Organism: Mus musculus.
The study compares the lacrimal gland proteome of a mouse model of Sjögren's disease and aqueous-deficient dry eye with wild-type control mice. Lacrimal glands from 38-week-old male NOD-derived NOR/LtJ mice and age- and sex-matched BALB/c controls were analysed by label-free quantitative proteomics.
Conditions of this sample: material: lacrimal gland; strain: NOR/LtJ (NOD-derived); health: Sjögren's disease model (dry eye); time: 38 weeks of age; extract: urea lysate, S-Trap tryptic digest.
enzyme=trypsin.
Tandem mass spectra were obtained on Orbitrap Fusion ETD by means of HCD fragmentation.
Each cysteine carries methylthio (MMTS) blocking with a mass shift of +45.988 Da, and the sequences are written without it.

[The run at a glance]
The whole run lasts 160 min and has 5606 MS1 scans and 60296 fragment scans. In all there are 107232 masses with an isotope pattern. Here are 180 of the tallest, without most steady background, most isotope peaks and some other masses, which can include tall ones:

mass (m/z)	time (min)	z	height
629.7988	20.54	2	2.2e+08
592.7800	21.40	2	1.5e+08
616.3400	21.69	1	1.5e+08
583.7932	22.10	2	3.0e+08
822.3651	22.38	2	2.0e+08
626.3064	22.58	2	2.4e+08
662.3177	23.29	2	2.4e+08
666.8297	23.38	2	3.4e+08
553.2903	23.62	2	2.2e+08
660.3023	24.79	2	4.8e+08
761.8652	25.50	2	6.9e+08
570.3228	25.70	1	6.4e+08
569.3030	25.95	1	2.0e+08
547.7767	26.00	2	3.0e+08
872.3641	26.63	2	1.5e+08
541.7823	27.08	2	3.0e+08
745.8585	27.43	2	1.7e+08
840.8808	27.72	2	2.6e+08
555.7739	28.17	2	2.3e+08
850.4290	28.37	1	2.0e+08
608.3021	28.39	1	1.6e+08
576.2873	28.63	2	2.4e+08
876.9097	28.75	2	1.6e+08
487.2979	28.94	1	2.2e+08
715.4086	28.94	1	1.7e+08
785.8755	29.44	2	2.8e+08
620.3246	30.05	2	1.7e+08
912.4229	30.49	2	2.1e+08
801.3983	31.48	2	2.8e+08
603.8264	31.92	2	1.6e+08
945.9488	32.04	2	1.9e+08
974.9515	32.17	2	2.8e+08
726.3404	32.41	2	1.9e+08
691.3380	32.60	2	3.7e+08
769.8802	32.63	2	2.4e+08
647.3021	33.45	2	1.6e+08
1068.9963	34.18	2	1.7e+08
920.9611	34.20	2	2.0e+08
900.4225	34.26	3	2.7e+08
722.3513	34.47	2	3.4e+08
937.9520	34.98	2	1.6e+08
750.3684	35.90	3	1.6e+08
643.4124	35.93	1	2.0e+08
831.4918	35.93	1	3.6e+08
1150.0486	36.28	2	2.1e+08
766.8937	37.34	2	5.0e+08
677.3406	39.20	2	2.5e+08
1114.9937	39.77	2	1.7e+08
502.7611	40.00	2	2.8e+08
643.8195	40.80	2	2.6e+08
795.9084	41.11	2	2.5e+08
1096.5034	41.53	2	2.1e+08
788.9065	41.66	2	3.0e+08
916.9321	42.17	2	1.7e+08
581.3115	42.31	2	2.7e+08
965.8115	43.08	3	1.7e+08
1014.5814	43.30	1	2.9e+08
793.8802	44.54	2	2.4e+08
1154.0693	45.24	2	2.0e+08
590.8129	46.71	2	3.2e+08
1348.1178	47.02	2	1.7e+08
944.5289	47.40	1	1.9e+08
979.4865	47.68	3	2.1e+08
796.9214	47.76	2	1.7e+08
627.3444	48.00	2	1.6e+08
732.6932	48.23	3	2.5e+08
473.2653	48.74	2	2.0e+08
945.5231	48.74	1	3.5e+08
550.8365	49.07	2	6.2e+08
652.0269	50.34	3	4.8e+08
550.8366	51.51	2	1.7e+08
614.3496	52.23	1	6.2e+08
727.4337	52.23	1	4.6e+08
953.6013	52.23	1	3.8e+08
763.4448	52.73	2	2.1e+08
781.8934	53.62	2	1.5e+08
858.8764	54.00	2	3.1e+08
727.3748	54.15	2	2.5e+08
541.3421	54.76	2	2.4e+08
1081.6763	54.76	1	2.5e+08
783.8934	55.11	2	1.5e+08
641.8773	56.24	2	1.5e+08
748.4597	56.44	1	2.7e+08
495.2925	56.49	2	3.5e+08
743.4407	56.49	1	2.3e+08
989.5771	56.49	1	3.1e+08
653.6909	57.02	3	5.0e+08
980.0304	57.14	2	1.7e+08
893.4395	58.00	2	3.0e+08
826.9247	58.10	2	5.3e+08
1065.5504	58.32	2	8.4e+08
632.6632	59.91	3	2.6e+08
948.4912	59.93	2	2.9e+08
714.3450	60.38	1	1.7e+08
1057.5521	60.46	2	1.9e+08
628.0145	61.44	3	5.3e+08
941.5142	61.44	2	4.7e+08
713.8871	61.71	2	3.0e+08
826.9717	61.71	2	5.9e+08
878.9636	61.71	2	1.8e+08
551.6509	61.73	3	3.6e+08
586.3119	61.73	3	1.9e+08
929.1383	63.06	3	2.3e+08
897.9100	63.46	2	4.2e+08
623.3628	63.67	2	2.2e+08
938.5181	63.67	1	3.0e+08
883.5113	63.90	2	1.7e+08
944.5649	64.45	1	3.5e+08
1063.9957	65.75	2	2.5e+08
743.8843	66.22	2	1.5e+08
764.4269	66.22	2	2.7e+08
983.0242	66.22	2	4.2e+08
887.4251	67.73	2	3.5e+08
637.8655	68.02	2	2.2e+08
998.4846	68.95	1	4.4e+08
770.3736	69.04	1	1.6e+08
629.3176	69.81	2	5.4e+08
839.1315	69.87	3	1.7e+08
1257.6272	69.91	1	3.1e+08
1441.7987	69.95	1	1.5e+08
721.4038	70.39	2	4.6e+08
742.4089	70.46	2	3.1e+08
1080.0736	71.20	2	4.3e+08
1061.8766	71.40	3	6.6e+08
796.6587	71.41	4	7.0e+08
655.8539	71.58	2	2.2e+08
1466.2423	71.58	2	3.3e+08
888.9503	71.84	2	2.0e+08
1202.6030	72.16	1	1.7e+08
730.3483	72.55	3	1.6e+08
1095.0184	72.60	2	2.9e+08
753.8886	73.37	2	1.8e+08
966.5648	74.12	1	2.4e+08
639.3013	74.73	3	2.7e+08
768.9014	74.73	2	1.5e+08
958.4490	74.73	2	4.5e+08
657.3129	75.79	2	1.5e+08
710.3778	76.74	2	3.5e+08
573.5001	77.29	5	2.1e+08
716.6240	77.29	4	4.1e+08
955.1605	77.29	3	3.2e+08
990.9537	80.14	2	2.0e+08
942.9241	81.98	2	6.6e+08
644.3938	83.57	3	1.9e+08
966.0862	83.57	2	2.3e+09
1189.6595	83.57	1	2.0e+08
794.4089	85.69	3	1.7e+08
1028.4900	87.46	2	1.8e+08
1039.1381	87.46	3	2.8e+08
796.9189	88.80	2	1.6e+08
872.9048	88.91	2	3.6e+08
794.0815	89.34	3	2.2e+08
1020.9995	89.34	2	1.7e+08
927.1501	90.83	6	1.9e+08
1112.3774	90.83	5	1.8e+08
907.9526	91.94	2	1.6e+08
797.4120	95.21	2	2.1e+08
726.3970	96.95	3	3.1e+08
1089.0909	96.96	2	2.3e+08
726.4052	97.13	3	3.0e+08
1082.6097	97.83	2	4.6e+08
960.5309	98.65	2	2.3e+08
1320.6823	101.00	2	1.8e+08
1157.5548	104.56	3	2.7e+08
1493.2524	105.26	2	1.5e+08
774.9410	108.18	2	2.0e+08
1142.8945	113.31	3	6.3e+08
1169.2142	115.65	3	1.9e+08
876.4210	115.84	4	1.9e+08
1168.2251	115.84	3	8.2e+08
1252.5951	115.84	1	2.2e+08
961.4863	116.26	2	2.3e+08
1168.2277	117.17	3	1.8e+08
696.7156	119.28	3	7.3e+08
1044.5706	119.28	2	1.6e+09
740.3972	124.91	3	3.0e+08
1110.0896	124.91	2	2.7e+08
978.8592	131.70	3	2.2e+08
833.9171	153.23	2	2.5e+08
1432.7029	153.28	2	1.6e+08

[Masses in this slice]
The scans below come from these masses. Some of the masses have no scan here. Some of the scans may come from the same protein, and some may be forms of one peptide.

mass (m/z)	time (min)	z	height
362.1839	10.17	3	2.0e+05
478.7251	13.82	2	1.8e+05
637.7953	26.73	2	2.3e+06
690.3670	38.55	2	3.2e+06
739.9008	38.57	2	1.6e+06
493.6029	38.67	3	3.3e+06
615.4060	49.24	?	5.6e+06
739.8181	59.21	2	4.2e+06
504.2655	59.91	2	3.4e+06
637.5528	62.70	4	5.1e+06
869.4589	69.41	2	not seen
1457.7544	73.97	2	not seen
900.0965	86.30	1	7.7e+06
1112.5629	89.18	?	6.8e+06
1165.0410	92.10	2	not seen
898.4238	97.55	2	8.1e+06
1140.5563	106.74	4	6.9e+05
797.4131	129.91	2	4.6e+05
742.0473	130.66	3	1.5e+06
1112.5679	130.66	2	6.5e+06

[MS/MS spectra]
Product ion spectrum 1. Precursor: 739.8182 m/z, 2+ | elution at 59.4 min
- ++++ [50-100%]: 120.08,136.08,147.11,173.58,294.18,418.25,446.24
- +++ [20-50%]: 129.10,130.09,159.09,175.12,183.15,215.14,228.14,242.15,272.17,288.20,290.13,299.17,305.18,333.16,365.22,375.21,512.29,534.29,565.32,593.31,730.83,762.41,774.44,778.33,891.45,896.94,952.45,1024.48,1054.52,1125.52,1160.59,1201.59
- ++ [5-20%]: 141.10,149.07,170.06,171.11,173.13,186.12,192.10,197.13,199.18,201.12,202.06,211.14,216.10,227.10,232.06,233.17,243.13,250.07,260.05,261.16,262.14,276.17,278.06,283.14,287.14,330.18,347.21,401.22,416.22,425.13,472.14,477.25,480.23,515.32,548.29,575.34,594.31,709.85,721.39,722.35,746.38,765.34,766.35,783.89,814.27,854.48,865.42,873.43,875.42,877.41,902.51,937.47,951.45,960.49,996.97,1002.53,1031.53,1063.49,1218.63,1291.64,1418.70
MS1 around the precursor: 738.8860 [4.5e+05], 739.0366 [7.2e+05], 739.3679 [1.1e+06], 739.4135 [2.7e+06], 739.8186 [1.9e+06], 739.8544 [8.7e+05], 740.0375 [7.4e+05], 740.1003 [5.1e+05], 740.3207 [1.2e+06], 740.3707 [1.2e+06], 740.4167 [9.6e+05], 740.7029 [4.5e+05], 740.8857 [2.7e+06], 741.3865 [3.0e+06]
Best match: QCFYEDITQGTK, probability 99%
Labelled peaks:
imm. Y	136.08
imm. F	120.08
y1	147.11
y8	891.45
y1-H2O	129.10
y9	1054.52
y7	762.41
y10	1201.59
y5	534.29
y1-NH3	130.09
precursor-H2O 2+	730.83
y3	305.18
b2-H2O	260.05
b6-H2O	814.27
b2	278.06
y4-NH3	416.22
y8-H2O	873.43
internal-TQG	287.14
b3	425.13
a2	250.07

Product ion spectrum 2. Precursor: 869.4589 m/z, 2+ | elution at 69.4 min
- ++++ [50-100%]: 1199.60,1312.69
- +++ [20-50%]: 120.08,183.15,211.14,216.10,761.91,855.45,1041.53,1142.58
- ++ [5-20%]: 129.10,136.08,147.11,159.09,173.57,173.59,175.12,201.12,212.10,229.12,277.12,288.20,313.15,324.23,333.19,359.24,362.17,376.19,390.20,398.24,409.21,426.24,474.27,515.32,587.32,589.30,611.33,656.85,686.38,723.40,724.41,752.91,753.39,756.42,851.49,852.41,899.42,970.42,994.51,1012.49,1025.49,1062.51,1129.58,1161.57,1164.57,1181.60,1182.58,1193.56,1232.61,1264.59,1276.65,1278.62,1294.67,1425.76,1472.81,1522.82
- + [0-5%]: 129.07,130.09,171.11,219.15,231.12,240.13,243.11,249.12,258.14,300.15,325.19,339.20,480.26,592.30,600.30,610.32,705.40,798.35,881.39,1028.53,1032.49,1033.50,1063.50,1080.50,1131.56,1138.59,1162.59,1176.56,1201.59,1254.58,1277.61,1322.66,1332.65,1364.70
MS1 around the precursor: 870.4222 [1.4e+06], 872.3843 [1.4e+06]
Best match: TNPILGTWMLHDAIR, probability 75%
Labelled peaks:
y10	1199.60
y11	1312.69
internal-PI-CO	183.15
b2	216.10
y13 2+	761.91
internal-PI	211.14
y7	855.45
y8	1041.53
y9	1142.58
b3	313.15
y1	175.12
y6	724.41
b4	426.24
y5	611.33
a4	398.24
y13	1522.82
y3	359.24
y11 2+	656.85
y4	474.27
internal-PIL	324.23
y12	1425.76
y13-NH3 2+	753.39
y13-H2O 2+	752.91
y10-H2O	1181.60
imm. W	159.09
y10-NH3	1182.58
y11-H2O	1294.67
internal-NP	212.10
b4-NH3	409.21
y2	288.20
y10 2+	600.30
internal-NPI	325.19
internal-DAI	300.15
internal-LG	171.11

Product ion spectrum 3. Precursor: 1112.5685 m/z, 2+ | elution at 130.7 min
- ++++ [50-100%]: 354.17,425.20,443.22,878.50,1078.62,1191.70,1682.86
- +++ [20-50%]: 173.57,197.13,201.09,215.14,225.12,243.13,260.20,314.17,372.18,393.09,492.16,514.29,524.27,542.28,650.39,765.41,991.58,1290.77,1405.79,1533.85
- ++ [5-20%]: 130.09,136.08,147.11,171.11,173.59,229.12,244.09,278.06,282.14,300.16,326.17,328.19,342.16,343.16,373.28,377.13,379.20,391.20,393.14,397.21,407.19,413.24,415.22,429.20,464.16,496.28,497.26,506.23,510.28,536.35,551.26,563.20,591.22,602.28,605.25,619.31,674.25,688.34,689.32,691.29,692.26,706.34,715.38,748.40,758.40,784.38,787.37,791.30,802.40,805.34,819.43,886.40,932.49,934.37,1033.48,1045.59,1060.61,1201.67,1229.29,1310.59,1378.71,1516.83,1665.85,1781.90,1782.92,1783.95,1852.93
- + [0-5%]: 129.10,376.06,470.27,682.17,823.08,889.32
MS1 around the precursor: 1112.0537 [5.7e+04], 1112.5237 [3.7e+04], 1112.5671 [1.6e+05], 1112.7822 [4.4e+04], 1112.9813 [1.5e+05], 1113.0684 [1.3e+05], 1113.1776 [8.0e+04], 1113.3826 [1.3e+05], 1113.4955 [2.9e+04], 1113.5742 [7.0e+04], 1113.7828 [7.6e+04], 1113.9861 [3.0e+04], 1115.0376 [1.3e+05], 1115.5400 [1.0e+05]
Best match: ELEAVCQDVLSLLDNYLIK, probability 99%
Labelled peaks:
y9	1078.62
y14	1682.86
y10	1191.70
b4	443.22
b4-H2O	425.20
b3-H2O	354.17
y7	878.50
b3	372.18
y12	1405.79
y5	650.39
internal-EA	201.09
y6	765.41
b2-H2O	225.12
b2	243.13
a2	215.14
y8	991.58
y11	1290.77
b5	542.28
b5-H2O	524.27
y13	1533.85
internal-VCQD	492.16
internal-CQD	393.09
a5	514.29
internal-LEA	314.17
y2	260.20
y1	147.11
y4	536.35
internal-EAV	300.16
y15 M+1	1782.92
b8	934.37
internal-QDV	343.16
y3	373.28
y15	1781.90
internal-LEAV	413.24
internal-DNY	393.14
y13-NH3	1516.83
internal-NYL	391.20
internal-LD	229.12
internal-QD	244.09
internal-CQ	278.06
internal-AV	171.11
internal-EAV-H2O	282.14
a4	415.22
y16	1852.93
y9-H2O	1060.61
b6	691.29
imm. Y	136.08
y6-NH3	748.40
y1-NH3	130.09
internal-VCQ	377.13
internal-DVL	328.19
y1-H2O	129.10

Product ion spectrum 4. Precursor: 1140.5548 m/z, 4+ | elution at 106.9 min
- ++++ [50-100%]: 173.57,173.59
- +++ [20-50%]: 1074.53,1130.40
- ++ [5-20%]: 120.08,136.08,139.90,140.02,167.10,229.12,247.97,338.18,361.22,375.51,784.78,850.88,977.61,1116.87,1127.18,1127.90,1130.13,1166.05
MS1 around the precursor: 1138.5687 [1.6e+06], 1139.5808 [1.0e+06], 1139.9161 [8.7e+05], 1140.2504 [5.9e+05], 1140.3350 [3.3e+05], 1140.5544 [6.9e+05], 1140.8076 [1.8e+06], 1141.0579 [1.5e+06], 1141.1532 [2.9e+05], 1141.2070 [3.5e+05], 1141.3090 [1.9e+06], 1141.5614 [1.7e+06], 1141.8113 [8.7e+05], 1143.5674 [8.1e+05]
Best match: unknown

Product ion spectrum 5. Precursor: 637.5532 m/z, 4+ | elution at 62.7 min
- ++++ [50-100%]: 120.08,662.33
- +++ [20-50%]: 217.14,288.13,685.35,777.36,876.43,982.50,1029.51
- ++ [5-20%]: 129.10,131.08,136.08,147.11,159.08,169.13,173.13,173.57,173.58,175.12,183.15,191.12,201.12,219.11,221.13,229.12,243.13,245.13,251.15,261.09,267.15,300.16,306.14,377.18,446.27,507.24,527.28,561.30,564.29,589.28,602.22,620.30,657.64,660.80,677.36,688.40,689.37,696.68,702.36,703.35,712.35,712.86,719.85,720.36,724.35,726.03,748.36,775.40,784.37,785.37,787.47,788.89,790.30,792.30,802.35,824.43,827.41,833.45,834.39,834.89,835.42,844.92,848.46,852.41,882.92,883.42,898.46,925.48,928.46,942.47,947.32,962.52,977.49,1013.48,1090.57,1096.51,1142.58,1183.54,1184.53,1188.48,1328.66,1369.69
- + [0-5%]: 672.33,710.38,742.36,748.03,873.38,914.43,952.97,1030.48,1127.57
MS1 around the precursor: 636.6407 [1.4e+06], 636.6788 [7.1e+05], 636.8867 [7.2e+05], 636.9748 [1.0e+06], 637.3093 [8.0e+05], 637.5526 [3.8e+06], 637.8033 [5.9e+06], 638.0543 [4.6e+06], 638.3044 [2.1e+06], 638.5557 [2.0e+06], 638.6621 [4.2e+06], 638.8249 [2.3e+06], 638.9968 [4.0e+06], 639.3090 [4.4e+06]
Best match: no reliable match

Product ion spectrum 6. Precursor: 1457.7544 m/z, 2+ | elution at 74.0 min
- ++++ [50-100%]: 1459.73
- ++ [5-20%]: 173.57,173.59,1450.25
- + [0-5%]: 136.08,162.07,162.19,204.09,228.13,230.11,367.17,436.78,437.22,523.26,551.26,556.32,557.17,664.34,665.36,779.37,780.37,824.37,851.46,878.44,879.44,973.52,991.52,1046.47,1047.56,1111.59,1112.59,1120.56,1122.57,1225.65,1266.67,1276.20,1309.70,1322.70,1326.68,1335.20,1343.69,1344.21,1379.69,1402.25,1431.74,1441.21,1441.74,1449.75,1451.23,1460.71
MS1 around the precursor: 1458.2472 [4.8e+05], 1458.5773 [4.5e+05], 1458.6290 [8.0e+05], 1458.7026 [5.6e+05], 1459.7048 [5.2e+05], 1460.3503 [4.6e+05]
Best match: LGEHNIN[Deamidated]VLEGNEQFIDAANIIKHPK, probability 90%
Labelled peaks:
b7	779.37
b5	551.26
b6	664.34
b8	878.44
b10	1120.56
b9	991.52
b4	437.22
a5	523.26
b9-H2O	973.52

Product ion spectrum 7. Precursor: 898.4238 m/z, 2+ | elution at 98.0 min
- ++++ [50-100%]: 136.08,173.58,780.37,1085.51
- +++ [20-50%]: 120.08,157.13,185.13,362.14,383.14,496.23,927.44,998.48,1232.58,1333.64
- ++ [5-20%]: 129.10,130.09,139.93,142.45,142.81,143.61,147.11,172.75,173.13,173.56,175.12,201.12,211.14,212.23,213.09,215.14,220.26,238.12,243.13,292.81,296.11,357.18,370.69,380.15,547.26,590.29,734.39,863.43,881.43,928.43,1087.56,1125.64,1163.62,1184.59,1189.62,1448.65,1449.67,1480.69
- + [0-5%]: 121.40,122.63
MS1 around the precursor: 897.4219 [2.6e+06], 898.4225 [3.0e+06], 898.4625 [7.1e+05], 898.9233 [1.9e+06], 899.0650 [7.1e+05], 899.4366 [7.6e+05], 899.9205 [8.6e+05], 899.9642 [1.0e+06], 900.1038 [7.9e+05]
Best match: ALYDTFSAFGNILSCK, probability 99%
Labelled peaks:
y10	1085.51
imm. Y	136.08
y7	780.37
y8	927.44
y3	383.14
y9	998.48
a2	157.13
y4	496.23
imm. F	120.08
y11	1232.58
b2	185.13
y12	1333.64
internal-YDT-H2O	362.14
internal-YDT	380.15
y13	1448.65
internal-LS	201.12
y2	296.11
y1-H2O	129.10
internal-LS-CO	173.13
y1	147.11
y1-NH3	130.09

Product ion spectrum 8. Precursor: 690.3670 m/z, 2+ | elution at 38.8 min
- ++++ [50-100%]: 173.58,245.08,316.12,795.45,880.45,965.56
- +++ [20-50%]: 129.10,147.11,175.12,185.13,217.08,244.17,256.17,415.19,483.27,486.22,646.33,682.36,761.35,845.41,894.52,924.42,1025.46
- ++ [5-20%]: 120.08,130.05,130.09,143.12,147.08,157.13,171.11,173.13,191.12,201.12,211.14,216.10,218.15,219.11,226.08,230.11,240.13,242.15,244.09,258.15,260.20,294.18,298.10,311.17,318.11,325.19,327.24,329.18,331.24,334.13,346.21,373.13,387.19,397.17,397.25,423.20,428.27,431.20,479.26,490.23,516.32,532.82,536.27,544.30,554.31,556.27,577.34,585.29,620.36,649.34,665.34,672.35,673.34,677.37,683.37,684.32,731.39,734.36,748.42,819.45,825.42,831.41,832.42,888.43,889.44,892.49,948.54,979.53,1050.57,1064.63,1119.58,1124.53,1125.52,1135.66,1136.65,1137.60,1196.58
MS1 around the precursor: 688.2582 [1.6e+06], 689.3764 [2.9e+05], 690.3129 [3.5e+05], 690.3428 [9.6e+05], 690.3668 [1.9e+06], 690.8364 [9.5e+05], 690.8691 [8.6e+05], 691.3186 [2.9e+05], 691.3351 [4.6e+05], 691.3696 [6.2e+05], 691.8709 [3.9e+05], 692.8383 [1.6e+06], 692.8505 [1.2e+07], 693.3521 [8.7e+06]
Best match: DEAVAVLQAHQAK, probability 99%
Labelled peaks:
b3	316.12
y9	965.56
b2	245.08
y7	795.45
b9-NH3	880.45
y8	894.52
y1-H2O	129.10
b5	486.22
y4	483.27
b4	415.19
y1	147.11
y6	682.36
a2	217.08
y10	1064.63
y5	554.31
internal-AV-CO	143.12
internal-LQ	242.15
y3-NH3	329.18
y1-NH3	130.09
internal-AV	171.11
b6	585.29
y11	1135.66
y3	346.21
y2-NH3	201.12
y2	218.15
y9-NH3	948.54
y6-NH3	665.34
b3-H2O	298.10
y10 2+	532.82
b4-H2O	397.17

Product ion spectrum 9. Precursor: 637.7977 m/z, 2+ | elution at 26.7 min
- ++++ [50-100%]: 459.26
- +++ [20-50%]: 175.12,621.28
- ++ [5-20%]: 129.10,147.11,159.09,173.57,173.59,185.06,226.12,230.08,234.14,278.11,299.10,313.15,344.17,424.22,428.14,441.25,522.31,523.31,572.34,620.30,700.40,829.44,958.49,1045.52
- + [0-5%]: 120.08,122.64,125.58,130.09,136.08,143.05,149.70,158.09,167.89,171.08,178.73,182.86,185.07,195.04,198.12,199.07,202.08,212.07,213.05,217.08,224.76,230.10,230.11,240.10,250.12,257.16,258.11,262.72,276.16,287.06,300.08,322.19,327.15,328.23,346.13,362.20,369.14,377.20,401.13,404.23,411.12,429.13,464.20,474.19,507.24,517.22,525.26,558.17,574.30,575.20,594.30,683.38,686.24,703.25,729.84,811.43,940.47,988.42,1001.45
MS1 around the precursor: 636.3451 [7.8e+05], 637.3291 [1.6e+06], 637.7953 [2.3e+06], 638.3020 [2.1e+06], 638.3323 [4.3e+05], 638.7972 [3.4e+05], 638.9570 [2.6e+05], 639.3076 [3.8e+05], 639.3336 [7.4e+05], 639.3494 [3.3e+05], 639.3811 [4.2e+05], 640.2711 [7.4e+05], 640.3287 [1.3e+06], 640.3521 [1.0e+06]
Best match: DNSEEQIPQSK, probability 99%
Labelled peaks:
y4	459.26
b2	230.08
y7	829.44
internal-PQ	226.12
y2	234.14
y5	572.34
y9	1045.52
y1-H2O	129.10
internal-PQS	313.15
y6	700.40
y8	958.49
b4-H2O	428.14
y4-H2O	441.25
y1	147.11
b3-H2O	299.10
y7-H2O	811.43
b2-H2O	212.07
internal-SE	217.08
y6-NH3	683.38
b6-NH3	686.24
y3	362.20
b2-NH3	213.05
internal-EQ-H2O	240.10
internal-EQ	258.11
b3-NH3	300.08
b4-NH3	429.13
internal-PQ-CO	198.12
b6	703.25
b5	575.20
y1-NH3	130.09
a2	202.08
y8-H2O	940.47
b5-NH3	558.17
internal-SEEQ	474.19
internal-SE-H2O	199.07

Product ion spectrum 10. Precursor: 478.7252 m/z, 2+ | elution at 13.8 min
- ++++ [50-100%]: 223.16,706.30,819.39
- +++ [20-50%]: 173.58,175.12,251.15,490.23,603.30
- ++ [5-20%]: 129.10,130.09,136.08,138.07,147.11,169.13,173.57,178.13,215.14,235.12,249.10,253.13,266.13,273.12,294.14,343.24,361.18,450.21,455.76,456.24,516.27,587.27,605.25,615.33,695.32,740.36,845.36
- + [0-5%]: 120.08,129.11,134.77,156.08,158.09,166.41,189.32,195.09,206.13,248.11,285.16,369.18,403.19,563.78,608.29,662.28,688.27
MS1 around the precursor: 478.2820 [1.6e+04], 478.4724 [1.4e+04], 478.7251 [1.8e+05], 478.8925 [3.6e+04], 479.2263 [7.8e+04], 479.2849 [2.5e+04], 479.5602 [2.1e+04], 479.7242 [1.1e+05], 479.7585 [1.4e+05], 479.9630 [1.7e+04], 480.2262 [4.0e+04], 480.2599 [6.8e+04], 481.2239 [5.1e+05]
Best match: HITDEADR, probability 99%
Labelled peaks:
y6	706.30
a2	223.16
y7	819.39
y1	175.12
b2	251.15
y4	490.23
y3	361.18
y5	605.25
y2-NH3	273.12
internal-IT	215.14
y1-NH3	158.09

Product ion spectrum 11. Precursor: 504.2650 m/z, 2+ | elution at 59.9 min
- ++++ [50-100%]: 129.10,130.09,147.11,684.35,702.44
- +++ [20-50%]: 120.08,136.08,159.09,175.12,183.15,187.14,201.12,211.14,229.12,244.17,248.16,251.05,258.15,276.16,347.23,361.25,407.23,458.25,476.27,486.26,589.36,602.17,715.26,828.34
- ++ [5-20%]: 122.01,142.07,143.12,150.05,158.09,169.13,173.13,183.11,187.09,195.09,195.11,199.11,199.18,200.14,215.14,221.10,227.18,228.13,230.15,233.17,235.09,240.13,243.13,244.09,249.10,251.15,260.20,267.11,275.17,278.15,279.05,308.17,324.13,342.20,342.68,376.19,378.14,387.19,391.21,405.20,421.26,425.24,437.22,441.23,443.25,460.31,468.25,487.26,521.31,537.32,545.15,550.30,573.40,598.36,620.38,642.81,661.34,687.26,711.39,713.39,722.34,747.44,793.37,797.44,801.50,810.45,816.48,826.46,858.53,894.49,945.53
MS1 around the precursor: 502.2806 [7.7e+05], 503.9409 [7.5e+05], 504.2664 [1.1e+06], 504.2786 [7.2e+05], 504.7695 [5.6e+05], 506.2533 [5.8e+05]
Best match: CGVEIISLK, probability 99%
Labelled peaks:
y1-H2O	129.10
y1	147.11
y1-NH3	130.09
y6	702.44
y3	347.23
y2	260.20
a1	122.01
y4	460.31
y5	573.40
y8	858.53
y8-NH3 2+	421.26
y7	801.50

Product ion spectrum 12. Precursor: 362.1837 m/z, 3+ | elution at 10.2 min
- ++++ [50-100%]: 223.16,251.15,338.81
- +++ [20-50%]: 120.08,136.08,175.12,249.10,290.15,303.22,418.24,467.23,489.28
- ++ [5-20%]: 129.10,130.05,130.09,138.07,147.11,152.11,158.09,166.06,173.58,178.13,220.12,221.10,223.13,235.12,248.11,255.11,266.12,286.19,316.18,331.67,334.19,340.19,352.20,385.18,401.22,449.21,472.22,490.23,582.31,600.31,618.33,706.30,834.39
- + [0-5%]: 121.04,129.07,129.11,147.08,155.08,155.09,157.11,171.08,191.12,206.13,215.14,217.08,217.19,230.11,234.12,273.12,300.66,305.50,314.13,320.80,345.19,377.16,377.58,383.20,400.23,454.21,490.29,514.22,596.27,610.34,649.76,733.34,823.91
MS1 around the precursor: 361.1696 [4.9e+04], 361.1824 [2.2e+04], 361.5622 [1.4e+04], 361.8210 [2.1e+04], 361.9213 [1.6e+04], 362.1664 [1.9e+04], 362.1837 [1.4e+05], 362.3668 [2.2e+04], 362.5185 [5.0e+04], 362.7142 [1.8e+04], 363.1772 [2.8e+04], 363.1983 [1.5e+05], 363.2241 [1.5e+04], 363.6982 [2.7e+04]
Against scan 10, the neutral mass is about 128.09 Da heavier. Shared peaks include that scan's b2. Moved by the same mass: that scan's y1 to 303.22 (y2 here), y3 to 489.28 (y4 here), y4 to 618.33 (y5 here), y5 to 733.34 (y6 here), y6 to 834.39 (y7 here).
Best match: HITDEADRK, probability 99%
Labelled peaks:
a2	223.16
b2	251.15
y4	489.28
b4	467.23
y3	418.24
y2	303.22
y1-H2O	129.10
b3	352.20
y5-H2O	600.31
y1	147.11
y1-NH3	130.09
y5	618.33
b3-H2O	334.19
y2-NH3	286.19
y7	834.39
y3-NH3	401.22
y2 2+	152.11
b4-H2O	449.21
y6	733.34
y5-H2O 2+	300.66
b5	596.27
y3-H2O	400.23

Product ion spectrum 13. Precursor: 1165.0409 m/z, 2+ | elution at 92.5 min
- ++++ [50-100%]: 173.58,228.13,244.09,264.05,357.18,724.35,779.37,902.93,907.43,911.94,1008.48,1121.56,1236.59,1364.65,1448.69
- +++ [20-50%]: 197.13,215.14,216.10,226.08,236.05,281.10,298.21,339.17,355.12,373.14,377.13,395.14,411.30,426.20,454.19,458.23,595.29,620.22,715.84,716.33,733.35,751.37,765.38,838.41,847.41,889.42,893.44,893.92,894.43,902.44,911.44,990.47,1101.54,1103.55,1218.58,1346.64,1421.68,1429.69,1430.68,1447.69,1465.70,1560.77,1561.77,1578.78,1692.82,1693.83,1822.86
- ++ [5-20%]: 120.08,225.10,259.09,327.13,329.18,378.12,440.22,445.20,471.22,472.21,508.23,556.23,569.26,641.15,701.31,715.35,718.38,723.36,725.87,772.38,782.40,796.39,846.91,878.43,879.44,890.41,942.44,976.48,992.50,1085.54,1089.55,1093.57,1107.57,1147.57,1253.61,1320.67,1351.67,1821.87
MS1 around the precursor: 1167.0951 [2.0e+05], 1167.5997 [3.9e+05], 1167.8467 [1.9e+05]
Best match: EENVGLHQTLDQTLNELNCI, probability 99%
Labelled peaks:
internal-EN	244.09
internal-LDQ	357.18
b11	1236.59
b13-H2O M+1	1448.69
b16 2+ M+1	911.94
b10	1121.56
b7	779.37
internal-LN	228.13
internal-NC	264.05
b13-H2O 2+	724.35
b16-NH3 2+	902.93
b12	1364.65
b8	907.43
b9	1008.48
b13-H2O	1447.69
b14-H2O M+1	1561.77
b14	1578.78
internal-NC-CO	236.05
b10-H2O	1103.55
b13	1465.70
b16-H2O 2+	902.44
b16 2+	911.44
b3	373.14
b13 2+	733.35
b11-H2O	1218.58
b14-H2O	1560.77
b3-H2O	355.12
b12-H2O	1346.64
y2	281.10
b9-H2O	990.47
y3-H2O	377.13
internal-TL	215.14
b15-NH3 2+	838.41
b15 M+1	1693.83
internal-QTLD	458.23
a7	751.37
b15	1692.82
internal-EN-H2O	226.08
internal-EN-CO	216.10
b8-H2O	889.42
internal-TL-H2O	197.13
b15 2+ M+1	847.41
b4-H2O	454.19
y3	395.14
internal-NELN	471.22
b2	259.09
a8	879.44
b16	1821.87
internal-TLN	329.18
y3-NH3	378.12
y4	508.23
b15 2+	846.91

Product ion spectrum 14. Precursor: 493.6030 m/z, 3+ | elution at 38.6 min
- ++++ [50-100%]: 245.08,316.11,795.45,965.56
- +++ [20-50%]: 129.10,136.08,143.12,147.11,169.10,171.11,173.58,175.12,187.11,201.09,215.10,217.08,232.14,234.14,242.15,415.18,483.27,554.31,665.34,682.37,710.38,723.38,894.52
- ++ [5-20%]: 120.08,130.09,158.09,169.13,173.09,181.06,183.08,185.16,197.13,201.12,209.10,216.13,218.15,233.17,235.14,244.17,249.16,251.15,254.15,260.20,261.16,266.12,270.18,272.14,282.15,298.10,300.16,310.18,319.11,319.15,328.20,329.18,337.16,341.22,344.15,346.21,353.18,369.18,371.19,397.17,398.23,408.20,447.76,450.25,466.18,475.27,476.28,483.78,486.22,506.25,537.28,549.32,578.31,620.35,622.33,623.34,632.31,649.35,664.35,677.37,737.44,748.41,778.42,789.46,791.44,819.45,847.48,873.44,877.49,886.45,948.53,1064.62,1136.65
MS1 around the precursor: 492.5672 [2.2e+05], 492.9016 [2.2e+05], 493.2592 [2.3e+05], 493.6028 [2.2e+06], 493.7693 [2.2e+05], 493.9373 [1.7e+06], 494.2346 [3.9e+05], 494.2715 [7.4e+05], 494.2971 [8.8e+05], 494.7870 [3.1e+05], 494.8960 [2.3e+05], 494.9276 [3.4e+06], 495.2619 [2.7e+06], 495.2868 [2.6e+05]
Against scan 8, this peptide measures about 99.07 Da heavier. Recurring here: that scan's y3, y4, y5, y6, y7, y8, y9 and y10. Moved by the same mass: scan 8's b2 to 344.15 (b3 here), b3 to 415.18 (b4 here).
Best match: VDEAVAVLQAHQAK, probability 99%
Labelled peaks:
y7	795.45
internal-DEA	316.11
y9	965.56
y4	483.27
y8	894.52
y6	682.37
b2	215.10
y5	554.31
a2	187.11
y1-H2O	129.10
internal-AVA	242.15
y1	147.11
b4	415.18
y6-NH3	665.34
internal-QAH	337.16
y3	346.21
y1-NH3	130.09
internal-EAV-H2O	282.15
y7 2+	398.23
internal-LQAH	450.25
y3-NH3	329.18
internal-EAVA	371.19
b3	344.15
y10	1064.62
internal-EAV	300.16
internal-VAV	270.18
y3-H2O	328.20
internal-AHQA	408.20
y2	218.15
internal-VLQ	341.22
y7-NH3	778.42
y8 2+	447.76
y2-NH3	201.12
internal-DEA-H2O	298.10
y8-NH3	877.49
y5-NH3	537.28
y9-NH3	948.53
b4-H2O	397.17

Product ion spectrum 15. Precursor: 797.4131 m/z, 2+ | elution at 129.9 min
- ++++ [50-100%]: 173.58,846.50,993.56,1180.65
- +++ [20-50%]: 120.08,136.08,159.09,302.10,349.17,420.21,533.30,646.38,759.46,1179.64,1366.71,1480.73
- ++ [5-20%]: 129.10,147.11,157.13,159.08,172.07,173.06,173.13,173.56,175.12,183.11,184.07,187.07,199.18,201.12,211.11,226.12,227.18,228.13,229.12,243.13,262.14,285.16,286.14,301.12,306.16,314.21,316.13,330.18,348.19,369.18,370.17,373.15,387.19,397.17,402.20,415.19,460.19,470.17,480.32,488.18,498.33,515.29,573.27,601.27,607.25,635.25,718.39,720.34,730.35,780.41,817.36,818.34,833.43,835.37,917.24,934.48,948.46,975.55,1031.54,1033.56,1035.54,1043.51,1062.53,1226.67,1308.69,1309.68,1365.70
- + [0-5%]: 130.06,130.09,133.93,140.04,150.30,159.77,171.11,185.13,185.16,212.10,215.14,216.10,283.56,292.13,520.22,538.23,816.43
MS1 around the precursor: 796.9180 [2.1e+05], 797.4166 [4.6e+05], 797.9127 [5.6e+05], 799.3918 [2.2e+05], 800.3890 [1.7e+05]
Best match: none found

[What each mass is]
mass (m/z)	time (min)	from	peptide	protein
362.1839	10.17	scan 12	HITDEADRK	Tpm4
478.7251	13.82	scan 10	HITDEADR	Tpm4
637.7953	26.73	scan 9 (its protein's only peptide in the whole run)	DNSEEQIPQSK	Wfdc12 (rests on one peptide)
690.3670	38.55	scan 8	DEAVAVLQAHQAK	Pabpc1
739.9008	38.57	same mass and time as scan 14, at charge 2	VDEAVAVLQAHQAK	Pabpc1
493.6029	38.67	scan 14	VDEAVAVLQAHQAK	Pabpc1
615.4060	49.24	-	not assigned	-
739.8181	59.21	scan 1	QCFYEDITQGTK	Tmed7
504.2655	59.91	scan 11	CGVEIISLK	Acsl1
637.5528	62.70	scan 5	not assigned	-
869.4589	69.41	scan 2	TNPILGTWMLHDAIR (uncertain)	-
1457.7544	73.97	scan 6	LGEHNIN[Deamidated]VLEGNEQFIDAANIIKHPK	Try10
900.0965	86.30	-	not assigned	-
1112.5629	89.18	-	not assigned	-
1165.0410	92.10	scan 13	EENVGLHQTLDQTLNELNCI	Tpm4
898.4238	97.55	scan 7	ALYDTFSAFGNILSCK	Pabpc1
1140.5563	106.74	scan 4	not assigned	-
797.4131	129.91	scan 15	not assigned	-
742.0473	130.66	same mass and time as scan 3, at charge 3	ELEAVCQDVLSLLDNYLIK	Ywhag
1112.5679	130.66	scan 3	ELEAVCQDVLSLLDNYLIK	Ywhag

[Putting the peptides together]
- Scans 7, 8 and 14: 3 peptides of Polyadenylate-binding protein 1 (Pabpc1, P29341). These scans cover residues 114-129 and 607-620 of its 636 residues.
- Scans 10, 12 and 13: 3 peptides of Tropomyosin alpha-4 chain (Tpm4, Q6IRU2). These scans cover residues 117-125 and 229-248 of its 248 residues.